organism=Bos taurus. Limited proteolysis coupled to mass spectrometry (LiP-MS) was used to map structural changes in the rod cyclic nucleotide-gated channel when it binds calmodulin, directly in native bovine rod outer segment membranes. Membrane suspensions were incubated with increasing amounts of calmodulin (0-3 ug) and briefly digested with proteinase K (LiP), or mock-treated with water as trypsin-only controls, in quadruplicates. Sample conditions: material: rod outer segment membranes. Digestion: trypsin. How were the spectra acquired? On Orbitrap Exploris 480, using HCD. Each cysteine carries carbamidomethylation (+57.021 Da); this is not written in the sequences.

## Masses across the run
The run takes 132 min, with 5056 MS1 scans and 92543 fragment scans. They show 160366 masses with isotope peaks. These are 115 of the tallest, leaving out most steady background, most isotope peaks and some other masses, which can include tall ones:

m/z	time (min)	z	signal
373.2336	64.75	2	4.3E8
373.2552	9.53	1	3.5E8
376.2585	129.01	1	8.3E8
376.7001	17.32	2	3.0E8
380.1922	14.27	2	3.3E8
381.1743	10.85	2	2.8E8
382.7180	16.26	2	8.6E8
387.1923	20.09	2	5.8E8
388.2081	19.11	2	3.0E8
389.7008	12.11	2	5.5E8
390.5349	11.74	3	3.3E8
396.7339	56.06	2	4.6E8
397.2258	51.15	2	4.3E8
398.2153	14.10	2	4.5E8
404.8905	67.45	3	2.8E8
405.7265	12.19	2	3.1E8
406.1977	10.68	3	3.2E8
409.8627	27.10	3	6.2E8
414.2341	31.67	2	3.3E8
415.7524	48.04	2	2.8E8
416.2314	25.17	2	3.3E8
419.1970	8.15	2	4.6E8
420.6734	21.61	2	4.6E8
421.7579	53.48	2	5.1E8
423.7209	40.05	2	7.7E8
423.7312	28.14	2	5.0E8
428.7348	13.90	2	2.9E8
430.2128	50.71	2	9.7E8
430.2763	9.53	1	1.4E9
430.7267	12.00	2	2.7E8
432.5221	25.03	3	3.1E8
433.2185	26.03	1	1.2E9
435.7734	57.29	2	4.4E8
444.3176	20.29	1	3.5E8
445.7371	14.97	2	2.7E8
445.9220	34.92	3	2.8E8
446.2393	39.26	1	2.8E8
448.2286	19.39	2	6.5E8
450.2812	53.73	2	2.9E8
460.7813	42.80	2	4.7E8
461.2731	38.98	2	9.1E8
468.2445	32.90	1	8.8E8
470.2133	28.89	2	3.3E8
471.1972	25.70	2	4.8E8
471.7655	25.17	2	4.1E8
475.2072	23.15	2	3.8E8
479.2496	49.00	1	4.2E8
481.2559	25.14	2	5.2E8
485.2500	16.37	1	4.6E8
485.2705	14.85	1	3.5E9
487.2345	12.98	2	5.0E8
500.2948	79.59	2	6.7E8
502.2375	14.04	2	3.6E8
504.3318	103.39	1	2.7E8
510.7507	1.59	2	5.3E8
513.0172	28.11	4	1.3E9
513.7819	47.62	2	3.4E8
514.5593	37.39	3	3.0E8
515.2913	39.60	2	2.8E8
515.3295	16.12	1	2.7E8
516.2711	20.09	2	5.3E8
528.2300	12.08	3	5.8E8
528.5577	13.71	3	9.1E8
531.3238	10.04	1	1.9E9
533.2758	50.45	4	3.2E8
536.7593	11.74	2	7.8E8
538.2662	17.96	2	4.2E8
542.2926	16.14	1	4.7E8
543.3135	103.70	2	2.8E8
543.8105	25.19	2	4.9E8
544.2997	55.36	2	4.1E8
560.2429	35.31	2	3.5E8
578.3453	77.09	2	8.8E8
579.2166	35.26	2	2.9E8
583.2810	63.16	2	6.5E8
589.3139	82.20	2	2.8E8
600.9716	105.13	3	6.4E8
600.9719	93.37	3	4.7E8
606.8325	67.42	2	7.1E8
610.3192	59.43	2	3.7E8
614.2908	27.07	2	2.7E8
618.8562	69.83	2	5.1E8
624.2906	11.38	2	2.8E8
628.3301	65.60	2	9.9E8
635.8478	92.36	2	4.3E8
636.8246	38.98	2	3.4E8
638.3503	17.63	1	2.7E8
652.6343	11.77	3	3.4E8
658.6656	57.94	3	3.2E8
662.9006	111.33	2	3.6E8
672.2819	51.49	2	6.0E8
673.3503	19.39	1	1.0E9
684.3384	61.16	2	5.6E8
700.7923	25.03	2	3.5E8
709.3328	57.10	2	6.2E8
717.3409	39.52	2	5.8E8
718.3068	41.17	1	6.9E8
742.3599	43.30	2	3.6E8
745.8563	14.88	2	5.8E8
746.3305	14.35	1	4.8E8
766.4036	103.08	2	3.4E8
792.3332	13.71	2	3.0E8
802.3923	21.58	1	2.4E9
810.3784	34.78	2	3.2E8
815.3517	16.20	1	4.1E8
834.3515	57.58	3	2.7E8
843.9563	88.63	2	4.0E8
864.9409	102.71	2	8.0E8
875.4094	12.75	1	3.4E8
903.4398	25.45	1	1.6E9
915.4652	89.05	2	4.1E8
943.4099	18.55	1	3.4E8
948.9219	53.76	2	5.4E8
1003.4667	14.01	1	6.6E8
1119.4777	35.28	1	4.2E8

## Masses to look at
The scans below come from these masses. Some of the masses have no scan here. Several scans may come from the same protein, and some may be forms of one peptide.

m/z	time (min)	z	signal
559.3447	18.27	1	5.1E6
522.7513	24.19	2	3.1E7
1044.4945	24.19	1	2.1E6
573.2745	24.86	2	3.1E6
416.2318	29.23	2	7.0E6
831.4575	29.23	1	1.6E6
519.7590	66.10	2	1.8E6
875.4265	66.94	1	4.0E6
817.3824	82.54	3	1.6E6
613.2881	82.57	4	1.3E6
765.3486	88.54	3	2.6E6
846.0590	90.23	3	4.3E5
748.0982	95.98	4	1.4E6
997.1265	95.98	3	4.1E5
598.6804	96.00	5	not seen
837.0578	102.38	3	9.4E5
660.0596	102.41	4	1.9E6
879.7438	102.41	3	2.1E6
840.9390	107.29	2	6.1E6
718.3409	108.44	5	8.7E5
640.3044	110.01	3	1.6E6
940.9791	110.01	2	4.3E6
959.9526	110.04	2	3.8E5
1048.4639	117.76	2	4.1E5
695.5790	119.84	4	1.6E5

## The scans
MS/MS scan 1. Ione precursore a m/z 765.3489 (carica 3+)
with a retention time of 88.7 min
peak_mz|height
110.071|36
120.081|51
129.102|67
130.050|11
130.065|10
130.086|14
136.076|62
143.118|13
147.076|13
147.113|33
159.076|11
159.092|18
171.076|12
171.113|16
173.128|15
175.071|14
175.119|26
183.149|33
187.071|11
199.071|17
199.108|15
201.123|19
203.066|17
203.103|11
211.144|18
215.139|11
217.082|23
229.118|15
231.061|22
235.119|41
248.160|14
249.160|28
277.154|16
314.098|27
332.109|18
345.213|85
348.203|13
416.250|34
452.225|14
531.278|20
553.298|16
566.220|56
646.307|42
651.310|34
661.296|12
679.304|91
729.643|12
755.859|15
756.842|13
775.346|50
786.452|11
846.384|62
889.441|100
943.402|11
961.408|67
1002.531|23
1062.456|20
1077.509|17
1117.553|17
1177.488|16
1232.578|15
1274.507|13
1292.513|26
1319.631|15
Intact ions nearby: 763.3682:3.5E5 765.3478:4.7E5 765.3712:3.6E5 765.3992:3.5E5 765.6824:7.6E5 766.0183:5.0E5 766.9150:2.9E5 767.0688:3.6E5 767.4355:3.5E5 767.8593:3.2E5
Identified fragments:
ion	m/z
immonium H	110.07
y1-H2O	129.10
y1-NH3	130.09
y1	147.11
DA-CO internal	159.08
PT-CO internal	171.11
a2	175.07
IP-CO internal	183.15
DA internal	187.07
SE-H2O internal	199.07
PT internal	199.11
ID-CO internal	201.12
b2	203.07
IP internal	211.14
SE internal	217.08
ID internal	229.12
DD internal	231.06
PH internal	235.12
y2	248.16
b3-H2O	314.10
b3	332.11
y3	345.21
PHI internal	348.20
y4	416.25
y5	531.28
b5	566.22
y6	646.31
a6	651.31
b6-H2O	661.30
b6	679.30
y7	775.35
y8	846.38
b8	889.44
y9-H2O	943.40
y9	961.41
b9	1002.53
y10	1062.46
b10	1117.55
y11	1177.49
b11	1232.58
y12-H2O	1274.51
y12	1292.51
Peptide call: DSEPHIPLIDDTDAEDDAPTK, probability 0.99

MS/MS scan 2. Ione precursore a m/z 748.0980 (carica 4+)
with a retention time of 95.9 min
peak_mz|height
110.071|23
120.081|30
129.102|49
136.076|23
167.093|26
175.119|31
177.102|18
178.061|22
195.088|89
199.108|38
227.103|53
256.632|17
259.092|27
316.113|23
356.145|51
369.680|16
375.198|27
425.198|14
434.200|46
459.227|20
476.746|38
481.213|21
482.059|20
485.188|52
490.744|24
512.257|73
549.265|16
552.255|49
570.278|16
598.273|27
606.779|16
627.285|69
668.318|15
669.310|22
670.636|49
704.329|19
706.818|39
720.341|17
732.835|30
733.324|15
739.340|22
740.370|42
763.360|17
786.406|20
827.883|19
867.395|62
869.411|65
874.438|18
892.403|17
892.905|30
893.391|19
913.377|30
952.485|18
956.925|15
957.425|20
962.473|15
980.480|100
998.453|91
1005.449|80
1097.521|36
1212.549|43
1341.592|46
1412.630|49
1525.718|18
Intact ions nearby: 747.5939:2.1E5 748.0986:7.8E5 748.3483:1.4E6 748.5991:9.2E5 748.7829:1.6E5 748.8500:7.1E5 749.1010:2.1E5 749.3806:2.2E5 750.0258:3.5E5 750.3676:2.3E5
Identified fragments:
ion	m/z
immonium H	110.07
a2	167.09
y1	175.12
b2	195.09
PE-CO internal	199.11
PE internal	227.10
y4++	256.63
EE internal	259.09
AED internal	316.11
PEE internal	356.15
b7++	369.68
y3	375.20
b8-H2O++	425.20
b8++	434.20
b5	481.21
PEEE internal	485.19
b9++	490.74
y4	512.26
y9++	549.27
y14+++	552.26
PEEEL internal	598.27
y10++	606.78
y5	627.29
b12++	668.32
PEEELA internal	669.31
y17+++	670.64
y12++	706.82
b7-H2O	720.34
b13++	732.84
y6	740.37
y13++	763.36
y14++	827.88
b8	867.40
y7	869.41
y15++	892.40
y15++ 13C	892.91
a9	952.49
y16++	956.93
y16++ 13C	957.43
b9-H2O	962.47
b9	980.48
y8	998.45
y17++	1005.45
y9	1097.52
y10	1212.55
y11	1341.59
y12	1412.63
y13	1525.72
Peptide call: GHGTQKEEIPEEELAEDVEEIDHAER, probability 0.99

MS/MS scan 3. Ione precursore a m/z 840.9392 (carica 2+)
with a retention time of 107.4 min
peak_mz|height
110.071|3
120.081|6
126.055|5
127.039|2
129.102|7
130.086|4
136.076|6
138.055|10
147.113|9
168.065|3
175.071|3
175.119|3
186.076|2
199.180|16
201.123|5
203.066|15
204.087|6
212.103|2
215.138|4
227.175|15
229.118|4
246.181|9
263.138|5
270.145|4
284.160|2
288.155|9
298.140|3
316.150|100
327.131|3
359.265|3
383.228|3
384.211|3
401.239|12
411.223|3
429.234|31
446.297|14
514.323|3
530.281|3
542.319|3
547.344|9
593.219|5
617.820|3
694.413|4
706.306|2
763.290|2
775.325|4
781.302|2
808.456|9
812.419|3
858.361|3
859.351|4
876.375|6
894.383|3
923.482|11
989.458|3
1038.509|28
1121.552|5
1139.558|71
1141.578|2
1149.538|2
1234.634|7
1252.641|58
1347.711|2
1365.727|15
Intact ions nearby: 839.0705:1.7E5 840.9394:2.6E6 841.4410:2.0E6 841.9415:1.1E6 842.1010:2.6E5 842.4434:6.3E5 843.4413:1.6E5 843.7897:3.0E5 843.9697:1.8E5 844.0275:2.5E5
Identified fragments:
ion	m/z
immonium F	120.08
y1-H2O	129.10
y1-NH3	130.09
y1	147.11
a2	175.07
II-CO internal	199.18
SI internal	201.12
b2	203.07
LT internal	215.14
II internal	227.18
DI internal	229.12
y2	246.18
a3	288.16
b3-H2O	298.14
b3	316.15
y3	359.27
a4	401.24
b4-H2O	411.22
b4	429.23
y4	446.30
a5	514.32
b5	542.32
y5	547.34
y11-H2O++	617.82
y6	694.41
y7	808.46
y8	923.48
y9	1038.51
y10-H2O	1121.55
y10	1139.56
y11-H2O	1234.63
y11	1252.64
y12-H2O	1347.71
y12	1365.73
Peptide call: SDIILTDDNFTSIVK, probability 0.99

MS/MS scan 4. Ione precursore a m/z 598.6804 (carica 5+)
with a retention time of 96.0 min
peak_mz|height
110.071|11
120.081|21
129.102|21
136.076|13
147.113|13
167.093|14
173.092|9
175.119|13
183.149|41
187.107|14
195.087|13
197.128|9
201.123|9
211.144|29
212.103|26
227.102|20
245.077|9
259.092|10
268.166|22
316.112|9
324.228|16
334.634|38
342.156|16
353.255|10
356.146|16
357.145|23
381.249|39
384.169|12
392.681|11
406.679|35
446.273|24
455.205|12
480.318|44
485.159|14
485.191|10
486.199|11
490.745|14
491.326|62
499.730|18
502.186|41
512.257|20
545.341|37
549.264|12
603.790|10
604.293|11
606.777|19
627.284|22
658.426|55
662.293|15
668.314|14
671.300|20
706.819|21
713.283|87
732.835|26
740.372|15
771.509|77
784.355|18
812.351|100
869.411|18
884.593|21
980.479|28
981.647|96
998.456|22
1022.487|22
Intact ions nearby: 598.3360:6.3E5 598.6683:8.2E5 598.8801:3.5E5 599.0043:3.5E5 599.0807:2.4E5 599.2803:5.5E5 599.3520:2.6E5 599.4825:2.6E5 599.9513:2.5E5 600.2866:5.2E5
The same neutral mass as scan 2, in a different charge state and at about the same time. The peaks in common include scan 2's y4, y5, y6, y7, y8, y9++, y10++ and y12++.
Identified fragments:
ion	m/z
immonium H	110.07
a2	167.09
y1	175.12
b2	195.09
AED internal	316.11
PEE internal	356.15
PEEE internal	485.19
b9++	490.75
y8++	499.73
y4	512.26
y9++	549.26
b11++	603.79
b11++ 13C	604.29
y10++	606.78
y5	627.28
y11-H2O++	662.29
b12++	668.31
y11++	671.30
y12++	706.82
b13++	732.84
y6	740.37
y7	869.41
b9	980.48
y8	998.46
Peptide call: GHGTQKEEIPEEELAEDVEEIDHAER, probability 0.99

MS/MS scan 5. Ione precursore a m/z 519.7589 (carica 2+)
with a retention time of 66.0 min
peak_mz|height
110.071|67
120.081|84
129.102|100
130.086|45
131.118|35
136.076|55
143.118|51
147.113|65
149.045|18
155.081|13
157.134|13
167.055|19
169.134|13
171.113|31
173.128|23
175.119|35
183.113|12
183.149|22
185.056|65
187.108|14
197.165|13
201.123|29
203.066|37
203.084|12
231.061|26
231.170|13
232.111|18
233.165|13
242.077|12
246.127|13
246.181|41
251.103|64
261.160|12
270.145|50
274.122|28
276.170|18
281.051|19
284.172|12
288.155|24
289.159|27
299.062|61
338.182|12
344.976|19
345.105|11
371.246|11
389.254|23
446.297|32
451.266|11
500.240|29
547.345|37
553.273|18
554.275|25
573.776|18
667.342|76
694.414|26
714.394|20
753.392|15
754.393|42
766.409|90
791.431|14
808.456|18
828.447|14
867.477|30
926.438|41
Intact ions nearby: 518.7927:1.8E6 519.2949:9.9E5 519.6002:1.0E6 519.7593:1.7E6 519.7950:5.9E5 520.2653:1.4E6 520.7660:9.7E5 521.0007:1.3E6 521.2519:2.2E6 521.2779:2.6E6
Compared with scan 3, the neutral mass is about 642.36 Da lighter. The peaks in common include that scan's y1, y2, y4, y5, y6 and y7.
Identified fragments:
ion	m/z
immonium F	120.08
y1-H2O	129.10
y1-NH3	130.09
y1	147.11
a2	203.07
b2	231.06
y2	246.18
b3	345.11
y4	446.30
y5	547.35
y6	694.41
y7-NH3	791.43
y7	808.46
Peptide call: DDNFTSIVK, probability 0.99

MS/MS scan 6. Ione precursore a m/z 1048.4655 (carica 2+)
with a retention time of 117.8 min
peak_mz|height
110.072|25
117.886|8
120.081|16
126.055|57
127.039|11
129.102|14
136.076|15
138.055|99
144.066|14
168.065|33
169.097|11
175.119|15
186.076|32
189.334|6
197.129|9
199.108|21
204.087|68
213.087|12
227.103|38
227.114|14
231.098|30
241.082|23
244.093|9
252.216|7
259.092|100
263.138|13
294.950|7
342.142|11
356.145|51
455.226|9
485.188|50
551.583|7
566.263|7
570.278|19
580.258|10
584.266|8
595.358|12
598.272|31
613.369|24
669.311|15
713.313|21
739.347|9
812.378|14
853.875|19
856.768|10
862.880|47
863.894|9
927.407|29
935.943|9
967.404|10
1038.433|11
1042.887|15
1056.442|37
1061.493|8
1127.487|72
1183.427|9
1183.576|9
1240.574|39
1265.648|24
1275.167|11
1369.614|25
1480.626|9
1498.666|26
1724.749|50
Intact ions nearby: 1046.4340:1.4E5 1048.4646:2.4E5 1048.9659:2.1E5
Identified fragments:
ion	m/z
immonium H	110.07
PE-CO internal	199.11
PE internal	227.10
y2	227.11
a2	231.10
b2-H2O	241.08
b2	259.09
y3	342.14
PEE internal	356.15
y4	455.23
PEEE internal	485.19
y5-H2O	566.26
a5	570.28
b5-H2O	580.26
y5	584.27
b5	598.27
PEEELA internal	669.31
y6	713.31
y7	812.38
y15-H2O++	853.88
y15++	862.88
y8	927.41
y9-H2O	1038.43
y9	1056.44
y10	1127.49
y11	1240.57
y12	1369.61
y13	1498.67
y15	1724.75
Peptide call: EEIPEEELAEDVEEIDHA, probability 0.99

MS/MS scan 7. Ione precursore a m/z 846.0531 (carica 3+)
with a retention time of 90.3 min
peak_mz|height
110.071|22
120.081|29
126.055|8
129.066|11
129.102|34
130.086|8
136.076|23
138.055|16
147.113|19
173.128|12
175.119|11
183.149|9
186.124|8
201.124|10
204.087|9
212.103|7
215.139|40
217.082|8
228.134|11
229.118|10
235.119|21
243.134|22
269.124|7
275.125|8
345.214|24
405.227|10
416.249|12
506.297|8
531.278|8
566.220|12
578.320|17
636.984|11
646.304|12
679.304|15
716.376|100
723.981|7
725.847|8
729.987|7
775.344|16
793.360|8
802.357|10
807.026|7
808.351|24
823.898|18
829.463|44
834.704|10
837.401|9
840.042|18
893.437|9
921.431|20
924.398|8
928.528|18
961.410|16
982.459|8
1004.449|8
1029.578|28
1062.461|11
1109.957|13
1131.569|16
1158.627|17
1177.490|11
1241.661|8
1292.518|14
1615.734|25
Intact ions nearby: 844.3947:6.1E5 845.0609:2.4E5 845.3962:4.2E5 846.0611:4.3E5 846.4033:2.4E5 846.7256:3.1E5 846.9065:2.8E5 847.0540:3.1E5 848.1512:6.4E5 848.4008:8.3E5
Against scan 1, the neutral mass is about 242.11 Da heavier. Shared peaks include that scan's y4, y5, y6, y7, y9, y10, y11 and y12. Shifted by that mass: that scan's b5 to 808.35 (b7 here), b6 to 921.43 (b8 here), b8 to 1131.57 (b10 here).
Identified fragments:
ion	m/z
immonium H	110.07
y1-H2O	129.10
y1-NH3	130.09
y1	147.11
a2	215.14
b2	243.13
y3	345.21
y4	416.25
y5	531.28
y6	646.30
y7	775.34
b7	808.35
a8	893.44
b8	921.43
y9	961.41
y10	1062.46
b10	1131.57
y11	1177.49
y12	1292.52
y15	1615.73
Peptide call: IEDSEPHIPLIDDTDAEDDAPTK, probability 0.90

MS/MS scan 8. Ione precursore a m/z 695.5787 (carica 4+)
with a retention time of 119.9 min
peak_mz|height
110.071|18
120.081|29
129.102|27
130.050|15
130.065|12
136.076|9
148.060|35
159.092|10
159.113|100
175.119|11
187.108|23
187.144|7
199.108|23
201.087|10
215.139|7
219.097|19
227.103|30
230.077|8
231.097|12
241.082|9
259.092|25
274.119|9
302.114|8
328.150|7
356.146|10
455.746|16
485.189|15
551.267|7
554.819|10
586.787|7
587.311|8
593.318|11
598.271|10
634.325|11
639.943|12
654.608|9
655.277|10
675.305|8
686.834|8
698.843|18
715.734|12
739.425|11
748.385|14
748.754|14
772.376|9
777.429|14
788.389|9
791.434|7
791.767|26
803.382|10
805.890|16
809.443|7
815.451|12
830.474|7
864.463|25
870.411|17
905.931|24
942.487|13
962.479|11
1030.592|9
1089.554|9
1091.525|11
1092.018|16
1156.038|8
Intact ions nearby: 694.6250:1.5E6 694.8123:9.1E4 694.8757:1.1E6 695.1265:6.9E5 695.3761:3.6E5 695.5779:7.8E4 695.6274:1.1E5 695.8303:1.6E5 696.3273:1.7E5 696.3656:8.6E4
Identified fragments:
ion	m/z
immonium H	110.07
y1	175.12
a2	231.10
b2-H2O	241.08
b2	259.09
PEE internal	356.15
y7++	455.75
PEEE internal	485.19
b5	598.27
y10++	634.33
y11++	698.84
y12++	748.39
y20+++	803.38
y13++	805.89
y14++	870.41
y15++	905.93
y16++	962.48
y18++	1091.53
y18++ 13C	1092.02
y19++	1156.04
Peptide call: EEIPEEELAEDVEEIDHAERELR, probability 0.99

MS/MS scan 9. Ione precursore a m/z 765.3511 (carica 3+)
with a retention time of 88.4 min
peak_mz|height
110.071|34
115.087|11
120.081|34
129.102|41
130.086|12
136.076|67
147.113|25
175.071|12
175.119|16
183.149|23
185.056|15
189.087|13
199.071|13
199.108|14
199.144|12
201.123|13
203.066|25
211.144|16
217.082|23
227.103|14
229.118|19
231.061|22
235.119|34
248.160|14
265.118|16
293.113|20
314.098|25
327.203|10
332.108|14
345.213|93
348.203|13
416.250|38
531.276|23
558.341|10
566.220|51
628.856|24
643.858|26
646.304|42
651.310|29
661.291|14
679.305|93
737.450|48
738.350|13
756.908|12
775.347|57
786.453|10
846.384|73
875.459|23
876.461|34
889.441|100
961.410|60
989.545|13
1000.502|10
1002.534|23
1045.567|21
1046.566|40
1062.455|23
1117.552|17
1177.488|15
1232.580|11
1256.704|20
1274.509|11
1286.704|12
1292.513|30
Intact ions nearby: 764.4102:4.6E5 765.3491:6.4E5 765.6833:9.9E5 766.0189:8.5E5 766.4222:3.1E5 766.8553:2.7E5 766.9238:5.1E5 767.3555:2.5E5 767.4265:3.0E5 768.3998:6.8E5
The same precursor as scan 1 and at about the same time. The peaks in common include scan 1's y5, y6, y7, y8, y9, y10, y11 and y12.
Identified fragments:
ion	m/z
immonium H	110.07
y1-H2O	129.10
y1-NH3	130.09
y1	147.11
a2	175.07
IP-CO internal	183.15
b2-H2O	185.06
SE-CO internal	189.09
SE-H2O internal	199.07
PT internal	199.11
ID-CO internal	201.12
b2	203.07
IP internal	211.14
SE internal	217.08
EP internal	227.10
ID internal	229.12
DD internal	231.06
PH internal	235.12
y2	248.16
b3-H2O	314.10
y3-H2O	327.20
b3	332.11
y3	345.21
PHI internal	348.20
y4	416.25
y5	531.28
PHIPL internal	558.34
b5	566.22
y6	646.30
a6	651.31
b6-H2O	661.29
b6	679.31
y7	775.35
y8	846.38
b8	889.44
y9	961.41
b9	1002.53
y10	1062.46
b10	1117.55
y11	1177.49
b11	1232.58
y12-H2O	1274.51
y12	1292.51
Peptide call: DSEPHIPLIDDTDAEDDAPTK, probability 0.99

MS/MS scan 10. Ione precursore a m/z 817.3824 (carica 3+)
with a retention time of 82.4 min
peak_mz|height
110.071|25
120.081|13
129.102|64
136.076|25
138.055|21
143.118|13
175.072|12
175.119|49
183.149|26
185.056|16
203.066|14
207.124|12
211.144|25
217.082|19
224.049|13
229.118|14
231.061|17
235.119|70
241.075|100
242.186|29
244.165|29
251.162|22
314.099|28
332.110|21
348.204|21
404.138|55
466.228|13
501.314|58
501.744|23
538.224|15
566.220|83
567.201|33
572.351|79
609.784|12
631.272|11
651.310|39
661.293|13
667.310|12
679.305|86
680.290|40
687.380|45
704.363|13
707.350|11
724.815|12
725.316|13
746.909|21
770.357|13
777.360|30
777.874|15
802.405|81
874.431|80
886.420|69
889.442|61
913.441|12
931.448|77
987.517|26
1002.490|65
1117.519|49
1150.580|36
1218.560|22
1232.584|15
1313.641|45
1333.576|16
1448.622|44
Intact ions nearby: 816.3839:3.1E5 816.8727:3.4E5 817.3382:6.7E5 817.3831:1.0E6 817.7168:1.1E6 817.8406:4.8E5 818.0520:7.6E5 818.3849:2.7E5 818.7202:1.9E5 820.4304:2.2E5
Compared with scan 9, this peptide measures about 156.09 Da heavier. Shared peaks include scan 9's b2, b3, b5, b6, b8 and b11. Moved by the same mass: scan 9's y3 to 501.31 (y4 here), y4 to 572.35 (y5 here), y5 to 687.38 (y6 here), y6 to 802.41 (y7 here), y7 to 931.45 (y8 here).
Identified fragments:
ion	m/z
immonium H	110.07
a2	175.07
y1	175.12
IP-CO internal	183.15
b2-H2O	185.06
b2	203.07
PH-CO internal	207.12
IP internal	211.14
SE internal	217.08
ID internal	229.12
DD internal	231.06
PH internal	235.12
y4++	251.16
b3-H2O	314.10
b3	332.11
PHI internal	348.20
y8++	466.23
y4	501.31
y9++	501.74
a5	538.22
b5	566.22
y5	572.35
y11++	609.78
a6	651.31
b6-H2O	661.29
b6	679.31
y6	687.38
y13++	724.82
y13++ 13C	725.32
y7	802.41
y16++	886.42
b8	889.44
y8-H2O	913.44
y8	931.45
y9	1002.49
y10	1117.52
y11	1218.56
b11	1232.58
y12	1333.58
y13	1448.62
Peptide call: DSEPHIPLIDDTDAEDDAPTKR, probability 0.99

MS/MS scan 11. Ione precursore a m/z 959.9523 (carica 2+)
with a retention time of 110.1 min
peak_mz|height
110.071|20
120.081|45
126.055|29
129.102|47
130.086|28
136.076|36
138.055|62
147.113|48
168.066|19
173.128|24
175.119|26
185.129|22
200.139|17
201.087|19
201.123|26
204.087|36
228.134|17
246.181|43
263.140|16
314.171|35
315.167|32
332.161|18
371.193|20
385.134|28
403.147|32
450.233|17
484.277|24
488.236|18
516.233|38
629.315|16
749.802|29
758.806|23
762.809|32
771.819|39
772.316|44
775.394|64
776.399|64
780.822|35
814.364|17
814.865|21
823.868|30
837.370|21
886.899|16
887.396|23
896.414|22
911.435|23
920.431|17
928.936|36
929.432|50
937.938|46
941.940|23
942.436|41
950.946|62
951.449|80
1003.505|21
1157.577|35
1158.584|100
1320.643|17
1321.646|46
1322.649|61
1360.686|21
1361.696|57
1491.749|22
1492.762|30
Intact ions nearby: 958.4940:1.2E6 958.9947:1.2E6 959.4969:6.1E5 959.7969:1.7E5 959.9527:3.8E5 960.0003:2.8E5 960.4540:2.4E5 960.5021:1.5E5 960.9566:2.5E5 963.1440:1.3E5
Identified fragments:
ion	m/z
immonium F	120.08
y1-H2O	129.10
y1-NH3	130.09
y1	147.11
b2	201.09
y2	246.18
b4-H2O	385.13
b4	403.15
a5	488.24
b5	516.23
b6	629.32
p-H2O++	950.95
p-H2O++ 13C	951.45
Peptide call: EASDIILTDDNFTSIVK, carrying a calcium ion in place of two protons (+37.947 Da) at an undetermined site, probability 0.40

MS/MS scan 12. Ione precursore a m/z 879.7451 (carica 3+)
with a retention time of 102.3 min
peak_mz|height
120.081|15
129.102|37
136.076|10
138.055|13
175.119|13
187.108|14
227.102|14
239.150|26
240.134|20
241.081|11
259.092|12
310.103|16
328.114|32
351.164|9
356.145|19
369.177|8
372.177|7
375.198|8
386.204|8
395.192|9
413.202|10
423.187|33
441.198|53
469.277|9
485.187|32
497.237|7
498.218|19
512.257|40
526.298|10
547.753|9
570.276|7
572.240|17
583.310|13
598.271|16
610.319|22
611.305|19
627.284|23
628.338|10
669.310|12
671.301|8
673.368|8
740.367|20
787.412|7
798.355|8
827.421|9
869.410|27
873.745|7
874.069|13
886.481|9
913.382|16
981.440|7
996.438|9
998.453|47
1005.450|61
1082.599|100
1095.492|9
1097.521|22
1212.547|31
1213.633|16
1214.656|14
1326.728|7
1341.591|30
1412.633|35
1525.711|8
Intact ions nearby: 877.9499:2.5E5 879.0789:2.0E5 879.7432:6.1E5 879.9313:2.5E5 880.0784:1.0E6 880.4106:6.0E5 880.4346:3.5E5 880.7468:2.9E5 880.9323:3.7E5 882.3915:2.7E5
Compared with scan 2, this peptide measures about 352.15 Da lighter. The peaks in common include that scan's y7, y8, y9, y10, y11, y12, y13 and y17++.
Identified fragments:
ion	m/z
b2-H2O++	120.08
y1	175.12
PE internal	227.10
b2-H2O	239.15
b2-NH3	240.13
EE-H2O internal	241.08
EE internal	259.09
PEE internal	356.15
b3-NH3	369.18
EEI internal	372.18
y3	375.20
b3	386.20
PEEE internal	485.19
b4-H2O	497.24
b4-NH3	498.22
y4	512.26
b9-H2O++	547.75
y10-NH3++	598.27
b5-H2O	610.32
b5-NH3	611.31
y5	627.28
PEEELA internal	669.31
y11++	671.30
y6	740.37
y7	869.41
p-H2O+++	873.75
p-NH3+++	874.07
y17-H2O++	996.44
y8	998.45
y17++	1005.45
b9-NH3	1095.49
y9	1097.52
y10	1212.55
y11	1341.59
y12	1412.63
y13	1525.71
Peptide call: QKEEIPEEELAEDVEEIDHAER, probability 0.99

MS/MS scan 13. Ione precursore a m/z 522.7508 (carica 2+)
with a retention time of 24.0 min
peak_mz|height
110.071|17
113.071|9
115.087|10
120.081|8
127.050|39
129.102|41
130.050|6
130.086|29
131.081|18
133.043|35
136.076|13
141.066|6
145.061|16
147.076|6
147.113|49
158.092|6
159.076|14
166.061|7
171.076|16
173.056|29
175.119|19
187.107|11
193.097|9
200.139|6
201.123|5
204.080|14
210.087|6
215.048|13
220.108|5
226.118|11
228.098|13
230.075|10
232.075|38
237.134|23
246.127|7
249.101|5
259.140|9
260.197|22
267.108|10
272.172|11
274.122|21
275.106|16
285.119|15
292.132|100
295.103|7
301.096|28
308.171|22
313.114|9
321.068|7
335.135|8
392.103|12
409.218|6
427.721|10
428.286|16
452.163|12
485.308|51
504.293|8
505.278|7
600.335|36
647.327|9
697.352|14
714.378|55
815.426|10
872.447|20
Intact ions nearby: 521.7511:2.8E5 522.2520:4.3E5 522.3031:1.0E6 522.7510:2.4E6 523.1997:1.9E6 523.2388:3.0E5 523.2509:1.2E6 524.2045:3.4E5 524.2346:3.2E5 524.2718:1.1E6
Identified fragments:
ion	m/z
y1-H2O	129.10
y1-NH3	130.09
a2	145.06
y1	147.11
b2	173.06
GPA internal	226.12
b3	230.08
y2	260.20
b4-H2O	313.11
y9-H2O++	427.72
y4	428.29
y5	485.31
y6	600.34
y7-NH3	697.35
y7	714.38
y8	815.43
y9	872.45
Peptide call: GDGTNDGPALK, probability 0.99

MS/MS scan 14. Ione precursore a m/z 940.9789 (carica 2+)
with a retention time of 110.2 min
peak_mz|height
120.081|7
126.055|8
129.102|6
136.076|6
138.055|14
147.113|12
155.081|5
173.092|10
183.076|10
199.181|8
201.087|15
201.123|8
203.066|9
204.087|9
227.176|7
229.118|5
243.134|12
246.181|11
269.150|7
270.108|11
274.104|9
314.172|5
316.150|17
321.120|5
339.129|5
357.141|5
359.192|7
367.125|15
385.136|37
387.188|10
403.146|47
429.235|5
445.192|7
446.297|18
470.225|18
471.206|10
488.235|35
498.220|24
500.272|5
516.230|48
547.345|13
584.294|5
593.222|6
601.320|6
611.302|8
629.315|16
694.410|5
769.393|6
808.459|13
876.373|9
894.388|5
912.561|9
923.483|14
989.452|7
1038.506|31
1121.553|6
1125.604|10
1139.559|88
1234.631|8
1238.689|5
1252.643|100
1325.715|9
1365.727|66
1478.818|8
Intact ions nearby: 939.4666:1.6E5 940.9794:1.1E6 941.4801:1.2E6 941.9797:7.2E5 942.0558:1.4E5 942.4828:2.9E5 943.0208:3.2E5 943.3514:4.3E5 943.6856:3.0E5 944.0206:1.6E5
Against scan 3, this peptide measures about 200.08 Da heavier. Recurring here: that scan's y5, y6, y7, y8, y9, y10, y11 and y12. Shifted by that mass: that scan's b2 to 403.15 (b4 here), b3 to 516.23 (b5 here), b4 to 629.32 (b6 here).
Identified fragments:
ion	m/z
immonium F	120.08
y1-H2O	129.10
y1	147.11
a2	173.09
b2-H2O	183.08
II-CO internal	199.18
b2	201.09
SI internal	201.12
SD internal	203.07
II internal	227.18
DI internal	229.12
y2	246.18
b3-H2O	270.11
ASD internal	274.10
SDI internal	316.15
b4-H2O	385.14
ASDI internal	387.19
b4	403.15
SDII internal	429.24
LTDD internal	445.19
y4	446.30
a5	488.24
b5-H2O	498.22
b5	516.23
y5	547.35
a6	601.32
b6-H2O	611.30
b6	629.32
y6	694.41
y7	808.46
y8	923.48
y9	1038.51
y10-H2O	1121.55
y10	1139.56
y11-H2O	1234.63
y11	1252.64
y12	1365.73
y13	1478.82
Peptide call: EASDIILTDDNFTSIVK, probability 0.99

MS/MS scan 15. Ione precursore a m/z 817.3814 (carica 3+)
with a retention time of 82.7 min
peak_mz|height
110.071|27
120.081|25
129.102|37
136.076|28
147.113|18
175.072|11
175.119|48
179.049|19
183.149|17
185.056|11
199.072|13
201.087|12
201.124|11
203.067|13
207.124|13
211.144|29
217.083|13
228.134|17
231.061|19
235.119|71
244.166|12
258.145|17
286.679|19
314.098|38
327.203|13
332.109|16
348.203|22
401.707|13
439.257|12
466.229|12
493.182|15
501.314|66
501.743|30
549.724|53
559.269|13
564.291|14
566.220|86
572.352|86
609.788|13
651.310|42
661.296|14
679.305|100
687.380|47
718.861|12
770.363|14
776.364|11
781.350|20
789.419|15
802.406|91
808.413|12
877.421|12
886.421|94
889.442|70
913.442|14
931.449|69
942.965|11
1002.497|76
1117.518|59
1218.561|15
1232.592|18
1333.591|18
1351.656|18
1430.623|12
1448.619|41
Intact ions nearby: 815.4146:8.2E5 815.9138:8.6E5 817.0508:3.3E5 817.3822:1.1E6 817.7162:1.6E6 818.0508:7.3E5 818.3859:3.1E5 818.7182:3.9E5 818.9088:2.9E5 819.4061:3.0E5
The same precursor as scan 10 and at about the same time. Shared peaks include scan 10's y8++, y9++, y10, y11, y11++, y12, y13 and y16++.
Identified fragments:
ion	m/z
immonium H	110.07
a2	175.07
y1	175.12
IP-CO internal	183.15
b2-H2O	185.06
SE-H2O internal	199.07
AE internal	201.09
b2	203.07
PH-CO internal	207.12
IP internal	211.14
SE internal	217.08
DD internal	231.06
PH internal	235.12
y5++	286.68
b3-H2O	314.10
PTK internal	327.20
b3	332.11
PHI internal	348.20
y7++	401.71
PLID internal	439.26
y8++	466.23
y4	501.31
y9++	501.74
b5	566.22
y5	572.35
y11++	609.79
a6	651.31
b6-H2O	661.30
b6	679.31
y6	687.38
b7	776.36
y14++	781.35
y7	802.41
y16-H2O++	877.42
y16++	886.42
b8	889.44
y8-H2O	913.44
y8	931.45
y17++	942.97
y10	1117.52
y11	1218.56
b11	1232.59
y12	1333.59
y13	1448.62
Peptide call: DSEPHIPLIDDTDAEDDAPTKR, probability 0.99

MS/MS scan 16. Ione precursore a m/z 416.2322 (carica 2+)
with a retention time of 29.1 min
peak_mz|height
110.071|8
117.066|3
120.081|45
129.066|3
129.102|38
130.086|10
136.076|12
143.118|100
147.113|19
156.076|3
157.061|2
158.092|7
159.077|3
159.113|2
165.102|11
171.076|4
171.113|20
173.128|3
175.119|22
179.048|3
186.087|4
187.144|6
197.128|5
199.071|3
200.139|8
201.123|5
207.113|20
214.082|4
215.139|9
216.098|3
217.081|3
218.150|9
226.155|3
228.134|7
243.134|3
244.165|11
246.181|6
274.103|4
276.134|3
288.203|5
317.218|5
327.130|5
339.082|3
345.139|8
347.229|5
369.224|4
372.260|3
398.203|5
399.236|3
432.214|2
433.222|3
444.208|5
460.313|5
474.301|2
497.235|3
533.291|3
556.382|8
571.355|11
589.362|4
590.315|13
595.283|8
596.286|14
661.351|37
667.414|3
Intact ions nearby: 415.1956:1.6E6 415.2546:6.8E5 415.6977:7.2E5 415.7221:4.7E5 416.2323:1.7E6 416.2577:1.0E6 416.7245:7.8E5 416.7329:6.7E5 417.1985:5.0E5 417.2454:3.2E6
Identified fragments:
ion	m/z
y1-H2O	129.10
y1-NH3	130.09
a2	143.12
y1	147.11
b2	171.11
y2-H2O	200.14
y2-NH3	201.12
y2	218.15
GTD internal	274.10
y3	317.22
AGTD internal	345.14
b6-H2O	497.24
y5	533.29
y6	590.32
y7	661.35
Peptide call: GIAGTDVAK, probability 0.99

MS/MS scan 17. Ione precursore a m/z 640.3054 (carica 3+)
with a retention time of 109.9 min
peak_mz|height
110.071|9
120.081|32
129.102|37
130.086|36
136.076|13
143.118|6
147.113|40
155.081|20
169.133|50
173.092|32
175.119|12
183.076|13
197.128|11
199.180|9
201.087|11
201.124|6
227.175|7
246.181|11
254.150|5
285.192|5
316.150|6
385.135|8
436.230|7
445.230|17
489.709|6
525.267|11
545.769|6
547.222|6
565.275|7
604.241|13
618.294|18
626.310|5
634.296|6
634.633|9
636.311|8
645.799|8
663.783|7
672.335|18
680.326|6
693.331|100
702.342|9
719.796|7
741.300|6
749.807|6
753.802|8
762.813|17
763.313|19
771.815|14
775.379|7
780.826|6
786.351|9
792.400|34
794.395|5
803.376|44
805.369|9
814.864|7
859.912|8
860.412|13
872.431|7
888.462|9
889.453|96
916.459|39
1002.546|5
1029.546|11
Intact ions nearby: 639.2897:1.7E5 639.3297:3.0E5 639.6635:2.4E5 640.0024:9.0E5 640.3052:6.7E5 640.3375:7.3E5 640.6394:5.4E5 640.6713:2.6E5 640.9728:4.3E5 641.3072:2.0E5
Identified fragments:
ion	m/z
immonium F	120.08
y1-H2O	129.10
y1-NH3	130.09
y1	147.11
a2	173.09
b2-H2O	183.08
b2	201.09
y2	246.18
SDI internal	316.15
b4-H2O	385.14
p-H2O+++	634.30
p-NH3+++	634.63
y11++	645.80
y12-H2O++	693.33
y12++	702.34
y15++	859.91
y15++ 13C	860.41
Peptide call: EASDIILTDDNFTSIVK with a potassium ion in place of a proton (+37.956 Da) (unlocalised), probability 0.40

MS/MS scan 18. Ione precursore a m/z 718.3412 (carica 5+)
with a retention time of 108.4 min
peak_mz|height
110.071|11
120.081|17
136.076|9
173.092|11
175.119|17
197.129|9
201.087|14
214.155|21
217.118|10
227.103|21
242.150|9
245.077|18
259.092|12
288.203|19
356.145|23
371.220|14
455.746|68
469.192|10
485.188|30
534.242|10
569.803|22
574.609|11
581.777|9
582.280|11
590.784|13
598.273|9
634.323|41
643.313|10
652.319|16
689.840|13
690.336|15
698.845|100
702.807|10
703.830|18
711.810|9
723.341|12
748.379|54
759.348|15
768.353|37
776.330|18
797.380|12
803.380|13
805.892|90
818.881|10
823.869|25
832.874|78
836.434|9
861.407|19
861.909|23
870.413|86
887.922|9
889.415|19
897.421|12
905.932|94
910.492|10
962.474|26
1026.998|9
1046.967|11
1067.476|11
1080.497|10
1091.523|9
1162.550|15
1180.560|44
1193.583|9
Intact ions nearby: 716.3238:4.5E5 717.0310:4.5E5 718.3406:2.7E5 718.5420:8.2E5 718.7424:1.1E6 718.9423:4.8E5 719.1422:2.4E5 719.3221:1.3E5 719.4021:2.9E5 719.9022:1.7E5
Compared with scan 8, this peptide measures about 808.38 Da heavier. Shared peaks include scan 8's y11++, y12++, y13++, y14++, y15++, y16++, y18++ and y20+++. Shifted by that mass: that scan's b2 to 1067.48 (b10 here).
Identified fragments:
ion	m/z
immonium H	110.07
a2	173.09
y1	175.12
b2	201.09
PE internal	227.10
ED internal	245.08
EE internal	259.09
y2	288.20
PEE internal	356.15
y7++	455.75
PEEE internal	485.19
b10++	534.24
y9++	569.80
b11-H2O++	581.78
b11-H2O++ 13C	582.28
b11++	590.78
PEEEL internal	598.27
y10++	634.32
y11-H2O++	689.84
y11-NH3++	690.34
y11++	698.85
b13++	703.83
y12++	748.38
b14-H2O++	759.35
b14++	768.35
y13-NH3++	797.38
y20+++	803.38
y13++	805.89
b15-H2O++	823.87
b15++	832.87
y14-H2O++	861.41
y14-H2O++ 13C	861.91
y14++	870.41
b16++	889.42
y15-NH3++	897.42
y15++	905.93
y7	910.49
y16++	962.47
y17++	1027.00
b19++	1046.97
b10	1067.48
y18++	1091.52
b11-H2O	1162.55
b11	1180.56
Peptide call: EAGHGTQKEEIPEEELAEDVEEIDHAERELR, probability 0.99

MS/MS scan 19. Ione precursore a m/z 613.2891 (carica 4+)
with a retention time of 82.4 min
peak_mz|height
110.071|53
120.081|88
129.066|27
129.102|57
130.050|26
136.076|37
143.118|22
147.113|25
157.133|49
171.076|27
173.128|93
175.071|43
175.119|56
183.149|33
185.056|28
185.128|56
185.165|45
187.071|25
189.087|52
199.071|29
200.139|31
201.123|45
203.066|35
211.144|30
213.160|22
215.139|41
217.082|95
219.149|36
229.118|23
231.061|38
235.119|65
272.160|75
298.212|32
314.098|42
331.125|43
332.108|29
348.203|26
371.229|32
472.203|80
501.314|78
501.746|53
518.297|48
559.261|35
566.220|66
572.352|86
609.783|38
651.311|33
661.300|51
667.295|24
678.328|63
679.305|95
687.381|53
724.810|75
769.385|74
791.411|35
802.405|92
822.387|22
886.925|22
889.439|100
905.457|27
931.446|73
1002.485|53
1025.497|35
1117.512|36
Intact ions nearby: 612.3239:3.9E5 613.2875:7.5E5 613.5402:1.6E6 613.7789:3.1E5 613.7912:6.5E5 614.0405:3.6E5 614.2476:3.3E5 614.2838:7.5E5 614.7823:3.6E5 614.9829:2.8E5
The same neutral mass as scan 10, in a different charge state and at about the same time. Shared peaks include that scan's y6, y7, y8, y9, y9++, y10, y11++ and y13++.
Identified fragments:
ion	m/z
immonium H	110.07
a2	175.07
y1	175.12
IP-CO internal	183.15
b2-H2O	185.06
DA internal	187.07
SE-CO internal	189.09
SE-H2O internal	199.07
ID-CO internal	201.12
b2	203.07
IP internal	211.14
SE internal	217.08
ID internal	229.12
DD internal	231.06
PH internal	235.12
b3-H2O	314.10
b3	332.11
PHI internal	348.20
y4	501.31
y9++	501.75
y10++	559.26
b5	566.22
y5	572.35
y11++	609.78
a6	651.31
b6-H2O	661.30
y12++	667.30
b6	679.31
y6	687.38
y13++	724.81
y7	802.41
b8	889.44
y8	931.45
y9	1002.49
y10	1117.51
Peptide call: DSEPHIPLIDDTDAEDDAPTKR, probability 0.99

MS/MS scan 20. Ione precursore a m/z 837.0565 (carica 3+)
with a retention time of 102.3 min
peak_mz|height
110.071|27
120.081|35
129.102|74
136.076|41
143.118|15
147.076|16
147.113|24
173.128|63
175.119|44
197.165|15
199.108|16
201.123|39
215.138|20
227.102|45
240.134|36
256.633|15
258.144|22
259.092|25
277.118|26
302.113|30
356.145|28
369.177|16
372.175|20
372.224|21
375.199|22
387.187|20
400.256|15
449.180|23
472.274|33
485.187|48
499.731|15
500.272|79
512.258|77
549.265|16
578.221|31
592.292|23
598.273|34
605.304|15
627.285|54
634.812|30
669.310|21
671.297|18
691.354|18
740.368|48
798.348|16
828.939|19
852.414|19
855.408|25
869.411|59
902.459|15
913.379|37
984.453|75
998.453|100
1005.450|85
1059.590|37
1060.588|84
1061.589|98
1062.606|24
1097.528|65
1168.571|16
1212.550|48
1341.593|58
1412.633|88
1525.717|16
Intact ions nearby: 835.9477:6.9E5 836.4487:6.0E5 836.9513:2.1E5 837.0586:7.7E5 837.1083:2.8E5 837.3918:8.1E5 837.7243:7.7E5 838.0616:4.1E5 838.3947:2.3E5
Relative to scan 12, this peptide measures about 128.07 Da lighter. The two peak together, so the shorter may have broken off the longer in the ion source. Recurring here: that scan's y6, y7, y8, y10, y11, y11++, y13 and y17++. Moved by the same mass: that scan's b3 to 258.14 (b2 here).
Identified fragments:
ion	m/z
immonium H	110.07
y1	175.12
PE-CO internal	199.11
PE internal	227.10
b2-H2O	240.13
y4++	256.63
b2	258.14
EE internal	259.09
PEE internal	356.15
b3-H2O	369.18
EEI internal	372.18
y3	375.20
b3	387.19
a4	472.27
PEEE internal	485.19
y8++	499.73
b4	500.27
y4	512.26
PEEEL internal	598.27
y5	627.29
PEEELA internal	669.31
y11++	671.30
y6	740.37
b7	855.41
y7	869.41
b8	984.45
y8	998.45
y17++	1005.45
b9	1097.53
b10	1168.57
y10	1212.55
y11	1341.59
b12	1412.63
y13	1525.72
Peptide call: KEEIPEEELAEDVEEIDHAER, probability 0.99

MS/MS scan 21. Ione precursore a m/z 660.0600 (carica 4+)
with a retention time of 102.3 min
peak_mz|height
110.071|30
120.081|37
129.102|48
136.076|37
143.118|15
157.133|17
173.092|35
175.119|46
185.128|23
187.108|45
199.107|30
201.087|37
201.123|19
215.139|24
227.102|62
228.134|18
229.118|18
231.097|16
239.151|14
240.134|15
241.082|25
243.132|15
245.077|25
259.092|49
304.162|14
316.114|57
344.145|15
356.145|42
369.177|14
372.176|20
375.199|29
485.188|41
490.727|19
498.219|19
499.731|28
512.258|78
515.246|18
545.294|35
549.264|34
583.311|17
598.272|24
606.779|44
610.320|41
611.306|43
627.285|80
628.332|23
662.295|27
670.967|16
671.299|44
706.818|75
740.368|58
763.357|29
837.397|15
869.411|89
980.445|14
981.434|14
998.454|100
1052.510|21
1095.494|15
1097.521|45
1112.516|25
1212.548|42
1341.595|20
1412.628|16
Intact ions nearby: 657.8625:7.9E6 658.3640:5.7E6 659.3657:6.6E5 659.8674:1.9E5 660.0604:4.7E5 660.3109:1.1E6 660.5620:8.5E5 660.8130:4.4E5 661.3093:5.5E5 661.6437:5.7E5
Same neutral mass as scan 12, at another charge and at about the same time. The peaks in common include scan 12's y6, y7, y8, y9, y10, y11, y11++ and y12.
Identified fragments:
ion	m/z
immonium H	110.07
b2-H2O++	120.08
LA-CO internal	157.13
AE-CO internal	173.09
y1	175.12
LA internal	185.13
PE-CO internal	199.11
AE internal	201.09
VE-CO internal	201.12
EI-CO internal	215.14
PE internal	227.10
VE internal	229.12
EE-CO internal	231.10
b2-H2O	239.15
b2-NH3	240.13
EE-H2O internal	241.08
EI internal	243.13
ED internal	245.08
EE internal	259.09
y2	304.16
AED internal	316.11
EDV internal	344.15
PEE internal	356.15
b3-NH3	369.18
EEI internal	372.18
y3	375.20
PEEE internal	485.19
y8-H2O++	490.73
b4-NH3	498.22
y8++	499.73
y4	512.26
b4	515.25
y9++	549.26
PEEEL internal	598.27
y10++	606.78
b5-H2O	610.32
b5-NH3	611.31
y5	627.29
b5	628.33
y11-H2O++	662.30
y11++	671.30
y12++	706.82
y6	740.37
y13++	763.36
b7-NH3	837.40
y7	869.41
y8-H2O	980.45
y8-NH3	981.43
y8	998.45
b9-NH3	1095.49
y9	1097.52
b9	1112.52
y10	1212.55
y11	1341.60
y12	1412.63
Peptide call: QKEEIPEEELAEDVEEIDHAER, probability 0.99

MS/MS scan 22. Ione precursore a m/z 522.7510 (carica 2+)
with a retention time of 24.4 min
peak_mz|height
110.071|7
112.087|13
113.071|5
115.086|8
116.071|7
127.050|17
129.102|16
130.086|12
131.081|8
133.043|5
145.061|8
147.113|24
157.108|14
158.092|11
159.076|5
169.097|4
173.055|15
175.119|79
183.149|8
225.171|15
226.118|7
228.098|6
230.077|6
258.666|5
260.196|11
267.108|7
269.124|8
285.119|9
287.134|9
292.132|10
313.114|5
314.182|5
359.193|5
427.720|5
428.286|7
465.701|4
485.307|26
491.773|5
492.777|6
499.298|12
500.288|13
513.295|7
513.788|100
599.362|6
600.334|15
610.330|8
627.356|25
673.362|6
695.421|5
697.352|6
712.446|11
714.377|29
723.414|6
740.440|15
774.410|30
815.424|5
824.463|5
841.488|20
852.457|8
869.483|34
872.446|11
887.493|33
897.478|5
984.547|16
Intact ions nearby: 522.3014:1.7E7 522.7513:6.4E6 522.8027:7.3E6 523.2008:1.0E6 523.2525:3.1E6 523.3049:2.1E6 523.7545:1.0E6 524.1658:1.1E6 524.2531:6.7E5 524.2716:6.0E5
The same precursor as scan 13 and at about the same time. Shared peaks include that scan's y1, y2, y4, y5, y6, y7, y8 and y9.
Identified fragments:
ion	m/z
y1-H2O	129.10
y1-NH3	130.09
a2	145.06
y1	147.11
b2	173.06
GPA internal	226.12
b3	230.08
y2	260.20
b4-H2O	313.11
y9-H2O++	427.72
y4	428.29
y5	485.31
y6	600.33
y7-NH3	697.35
y7	714.38
y8	815.42
y9	872.45
Peptide call: GDGTNDGPALK, probability 0.99

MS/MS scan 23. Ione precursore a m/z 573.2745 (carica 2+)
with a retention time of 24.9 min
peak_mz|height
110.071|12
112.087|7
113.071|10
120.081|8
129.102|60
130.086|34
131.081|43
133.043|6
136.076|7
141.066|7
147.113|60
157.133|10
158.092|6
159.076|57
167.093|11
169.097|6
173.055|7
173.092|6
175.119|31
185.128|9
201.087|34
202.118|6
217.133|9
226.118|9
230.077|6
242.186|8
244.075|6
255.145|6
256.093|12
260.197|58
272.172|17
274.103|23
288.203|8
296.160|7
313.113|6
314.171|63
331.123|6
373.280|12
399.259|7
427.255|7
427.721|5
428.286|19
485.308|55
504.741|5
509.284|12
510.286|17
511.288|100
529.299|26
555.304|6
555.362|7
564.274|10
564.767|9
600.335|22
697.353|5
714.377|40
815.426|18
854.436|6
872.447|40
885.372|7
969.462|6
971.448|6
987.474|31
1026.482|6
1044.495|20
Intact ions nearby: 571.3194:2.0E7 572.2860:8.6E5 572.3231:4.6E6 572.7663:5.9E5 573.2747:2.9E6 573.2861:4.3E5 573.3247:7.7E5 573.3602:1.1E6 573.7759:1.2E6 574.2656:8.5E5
Against scan 22, this peptide measures about 101.05 Da heavier. Recurring here: that scan's y1, y2, y4, y5, y6, y7, y8 and y9. Shifted by that mass: scan 22's b2 to 274.10 (b3 here), b3 to 331.12 (b4 here).
Identified fragments:
ion	m/z
y1-H2O	129.10
y1-NH3	130.09
a2	131.08
b2-H2O	141.07
y1	147.11
AL-CO internal	157.13
b2	159.08
PA internal	169.10
GD internal	173.06
AL internal	185.13
GPA internal	226.12
ND internal	230.08
y2-H2O	242.19
b3-H2O	256.09
y2	260.20
b3	274.10
b4-H2O	313.11
b4	331.12
y9-H2O++	427.72
y4	428.29
y5	485.31
p-H2O++	564.27
p-NH3++	564.77
y6	600.34
y7-NH3	697.35
y7	714.38
y8	815.43
y9-H2O	854.44
y9	872.45
y10-H2O	969.46
y10	987.47
y11-H2O	1026.48
y11	1044.50
Peptide call: TGDGTNDGPALK, probability 0.99

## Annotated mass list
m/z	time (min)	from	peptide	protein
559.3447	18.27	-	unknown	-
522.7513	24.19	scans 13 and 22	GDGTNDGPALK	ATP2B1
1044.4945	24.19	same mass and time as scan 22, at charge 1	GDGTNDGPALK	ATP2B1
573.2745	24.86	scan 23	TGDGTNDGPALK	ATP2B1
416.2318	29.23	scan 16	GIAGTDVAK	ATP2B1
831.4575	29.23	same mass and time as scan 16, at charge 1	GIAGTDVAK	ATP2B1
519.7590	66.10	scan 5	DDNFTSIVK	ATP2B1
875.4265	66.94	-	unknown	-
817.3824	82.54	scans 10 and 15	DSEPHIPLIDDTDAEDDAPTKR	ATP2B1
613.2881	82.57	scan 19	DSEPHIPLIDDTDAEDDAPTKR	ATP2B1
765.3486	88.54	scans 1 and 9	DSEPHIPLIDDTDAEDDAPTK	ATP2B1
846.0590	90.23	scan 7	IEDSEPHIPLIDDTDAEDDAPTK	ATP2B1
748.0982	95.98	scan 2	GHGTQKEEIPEEELAEDVEEIDHAER	ATP2B1
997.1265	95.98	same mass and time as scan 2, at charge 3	GHGTQKEEIPEEELAEDVEEIDHAER	ATP2B1
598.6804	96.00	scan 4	GHGTQKEEIPEEELAEDVEEIDHAER	ATP2B1
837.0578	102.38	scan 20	KEEIPEEELAEDVEEIDHAER	ATP2B1
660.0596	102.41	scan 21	QKEEIPEEELAEDVEEIDHAER	ATP2B1
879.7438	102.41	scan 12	QKEEIPEEELAEDVEEIDHAER	ATP2B1
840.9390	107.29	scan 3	SDIILTDDNFTSIVK	ATP2B1
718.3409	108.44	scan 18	EAGHGTQKEEIPEEELAEDVEEIDHAERELR	ATP2B1
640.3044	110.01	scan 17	EASDIILTDDNFTSIVK and a potassium ion in place of a proton (+37.956 Da), position not fixed by the fragments (only a guess)	ATP2B1, if the peptide is right
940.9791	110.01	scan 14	EASDIILTDDNFTSIVK	ATP2B1
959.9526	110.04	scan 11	EASDIILTDDNFTSIVK and a calcium ion in place of two protons (+37.947 Da), position not fixed by the fragments (only a guess)	ATP2B1, if the peptide is right
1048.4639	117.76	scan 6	EEIPEEELAEDVEEIDHA	ATP2B1
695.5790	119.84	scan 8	EEIPEEELAEDVEEIDHAERELR	ATP2B1

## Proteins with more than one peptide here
- Scans 1, 2, 3, 4, 5, 6, 7, 8, 9, 10, 12, 13, 14, 15, 16, 18, 19, 20, 21, 22 and 23: 15 peptides of Calcium-transporting ATPase (ATP2B1, A0A3Q1ND98). These scans cover residues 795-806, 815-840, 1071-1101 and 1181-1204 of its 1249 residues. Scans 11 and 17 may belong here too.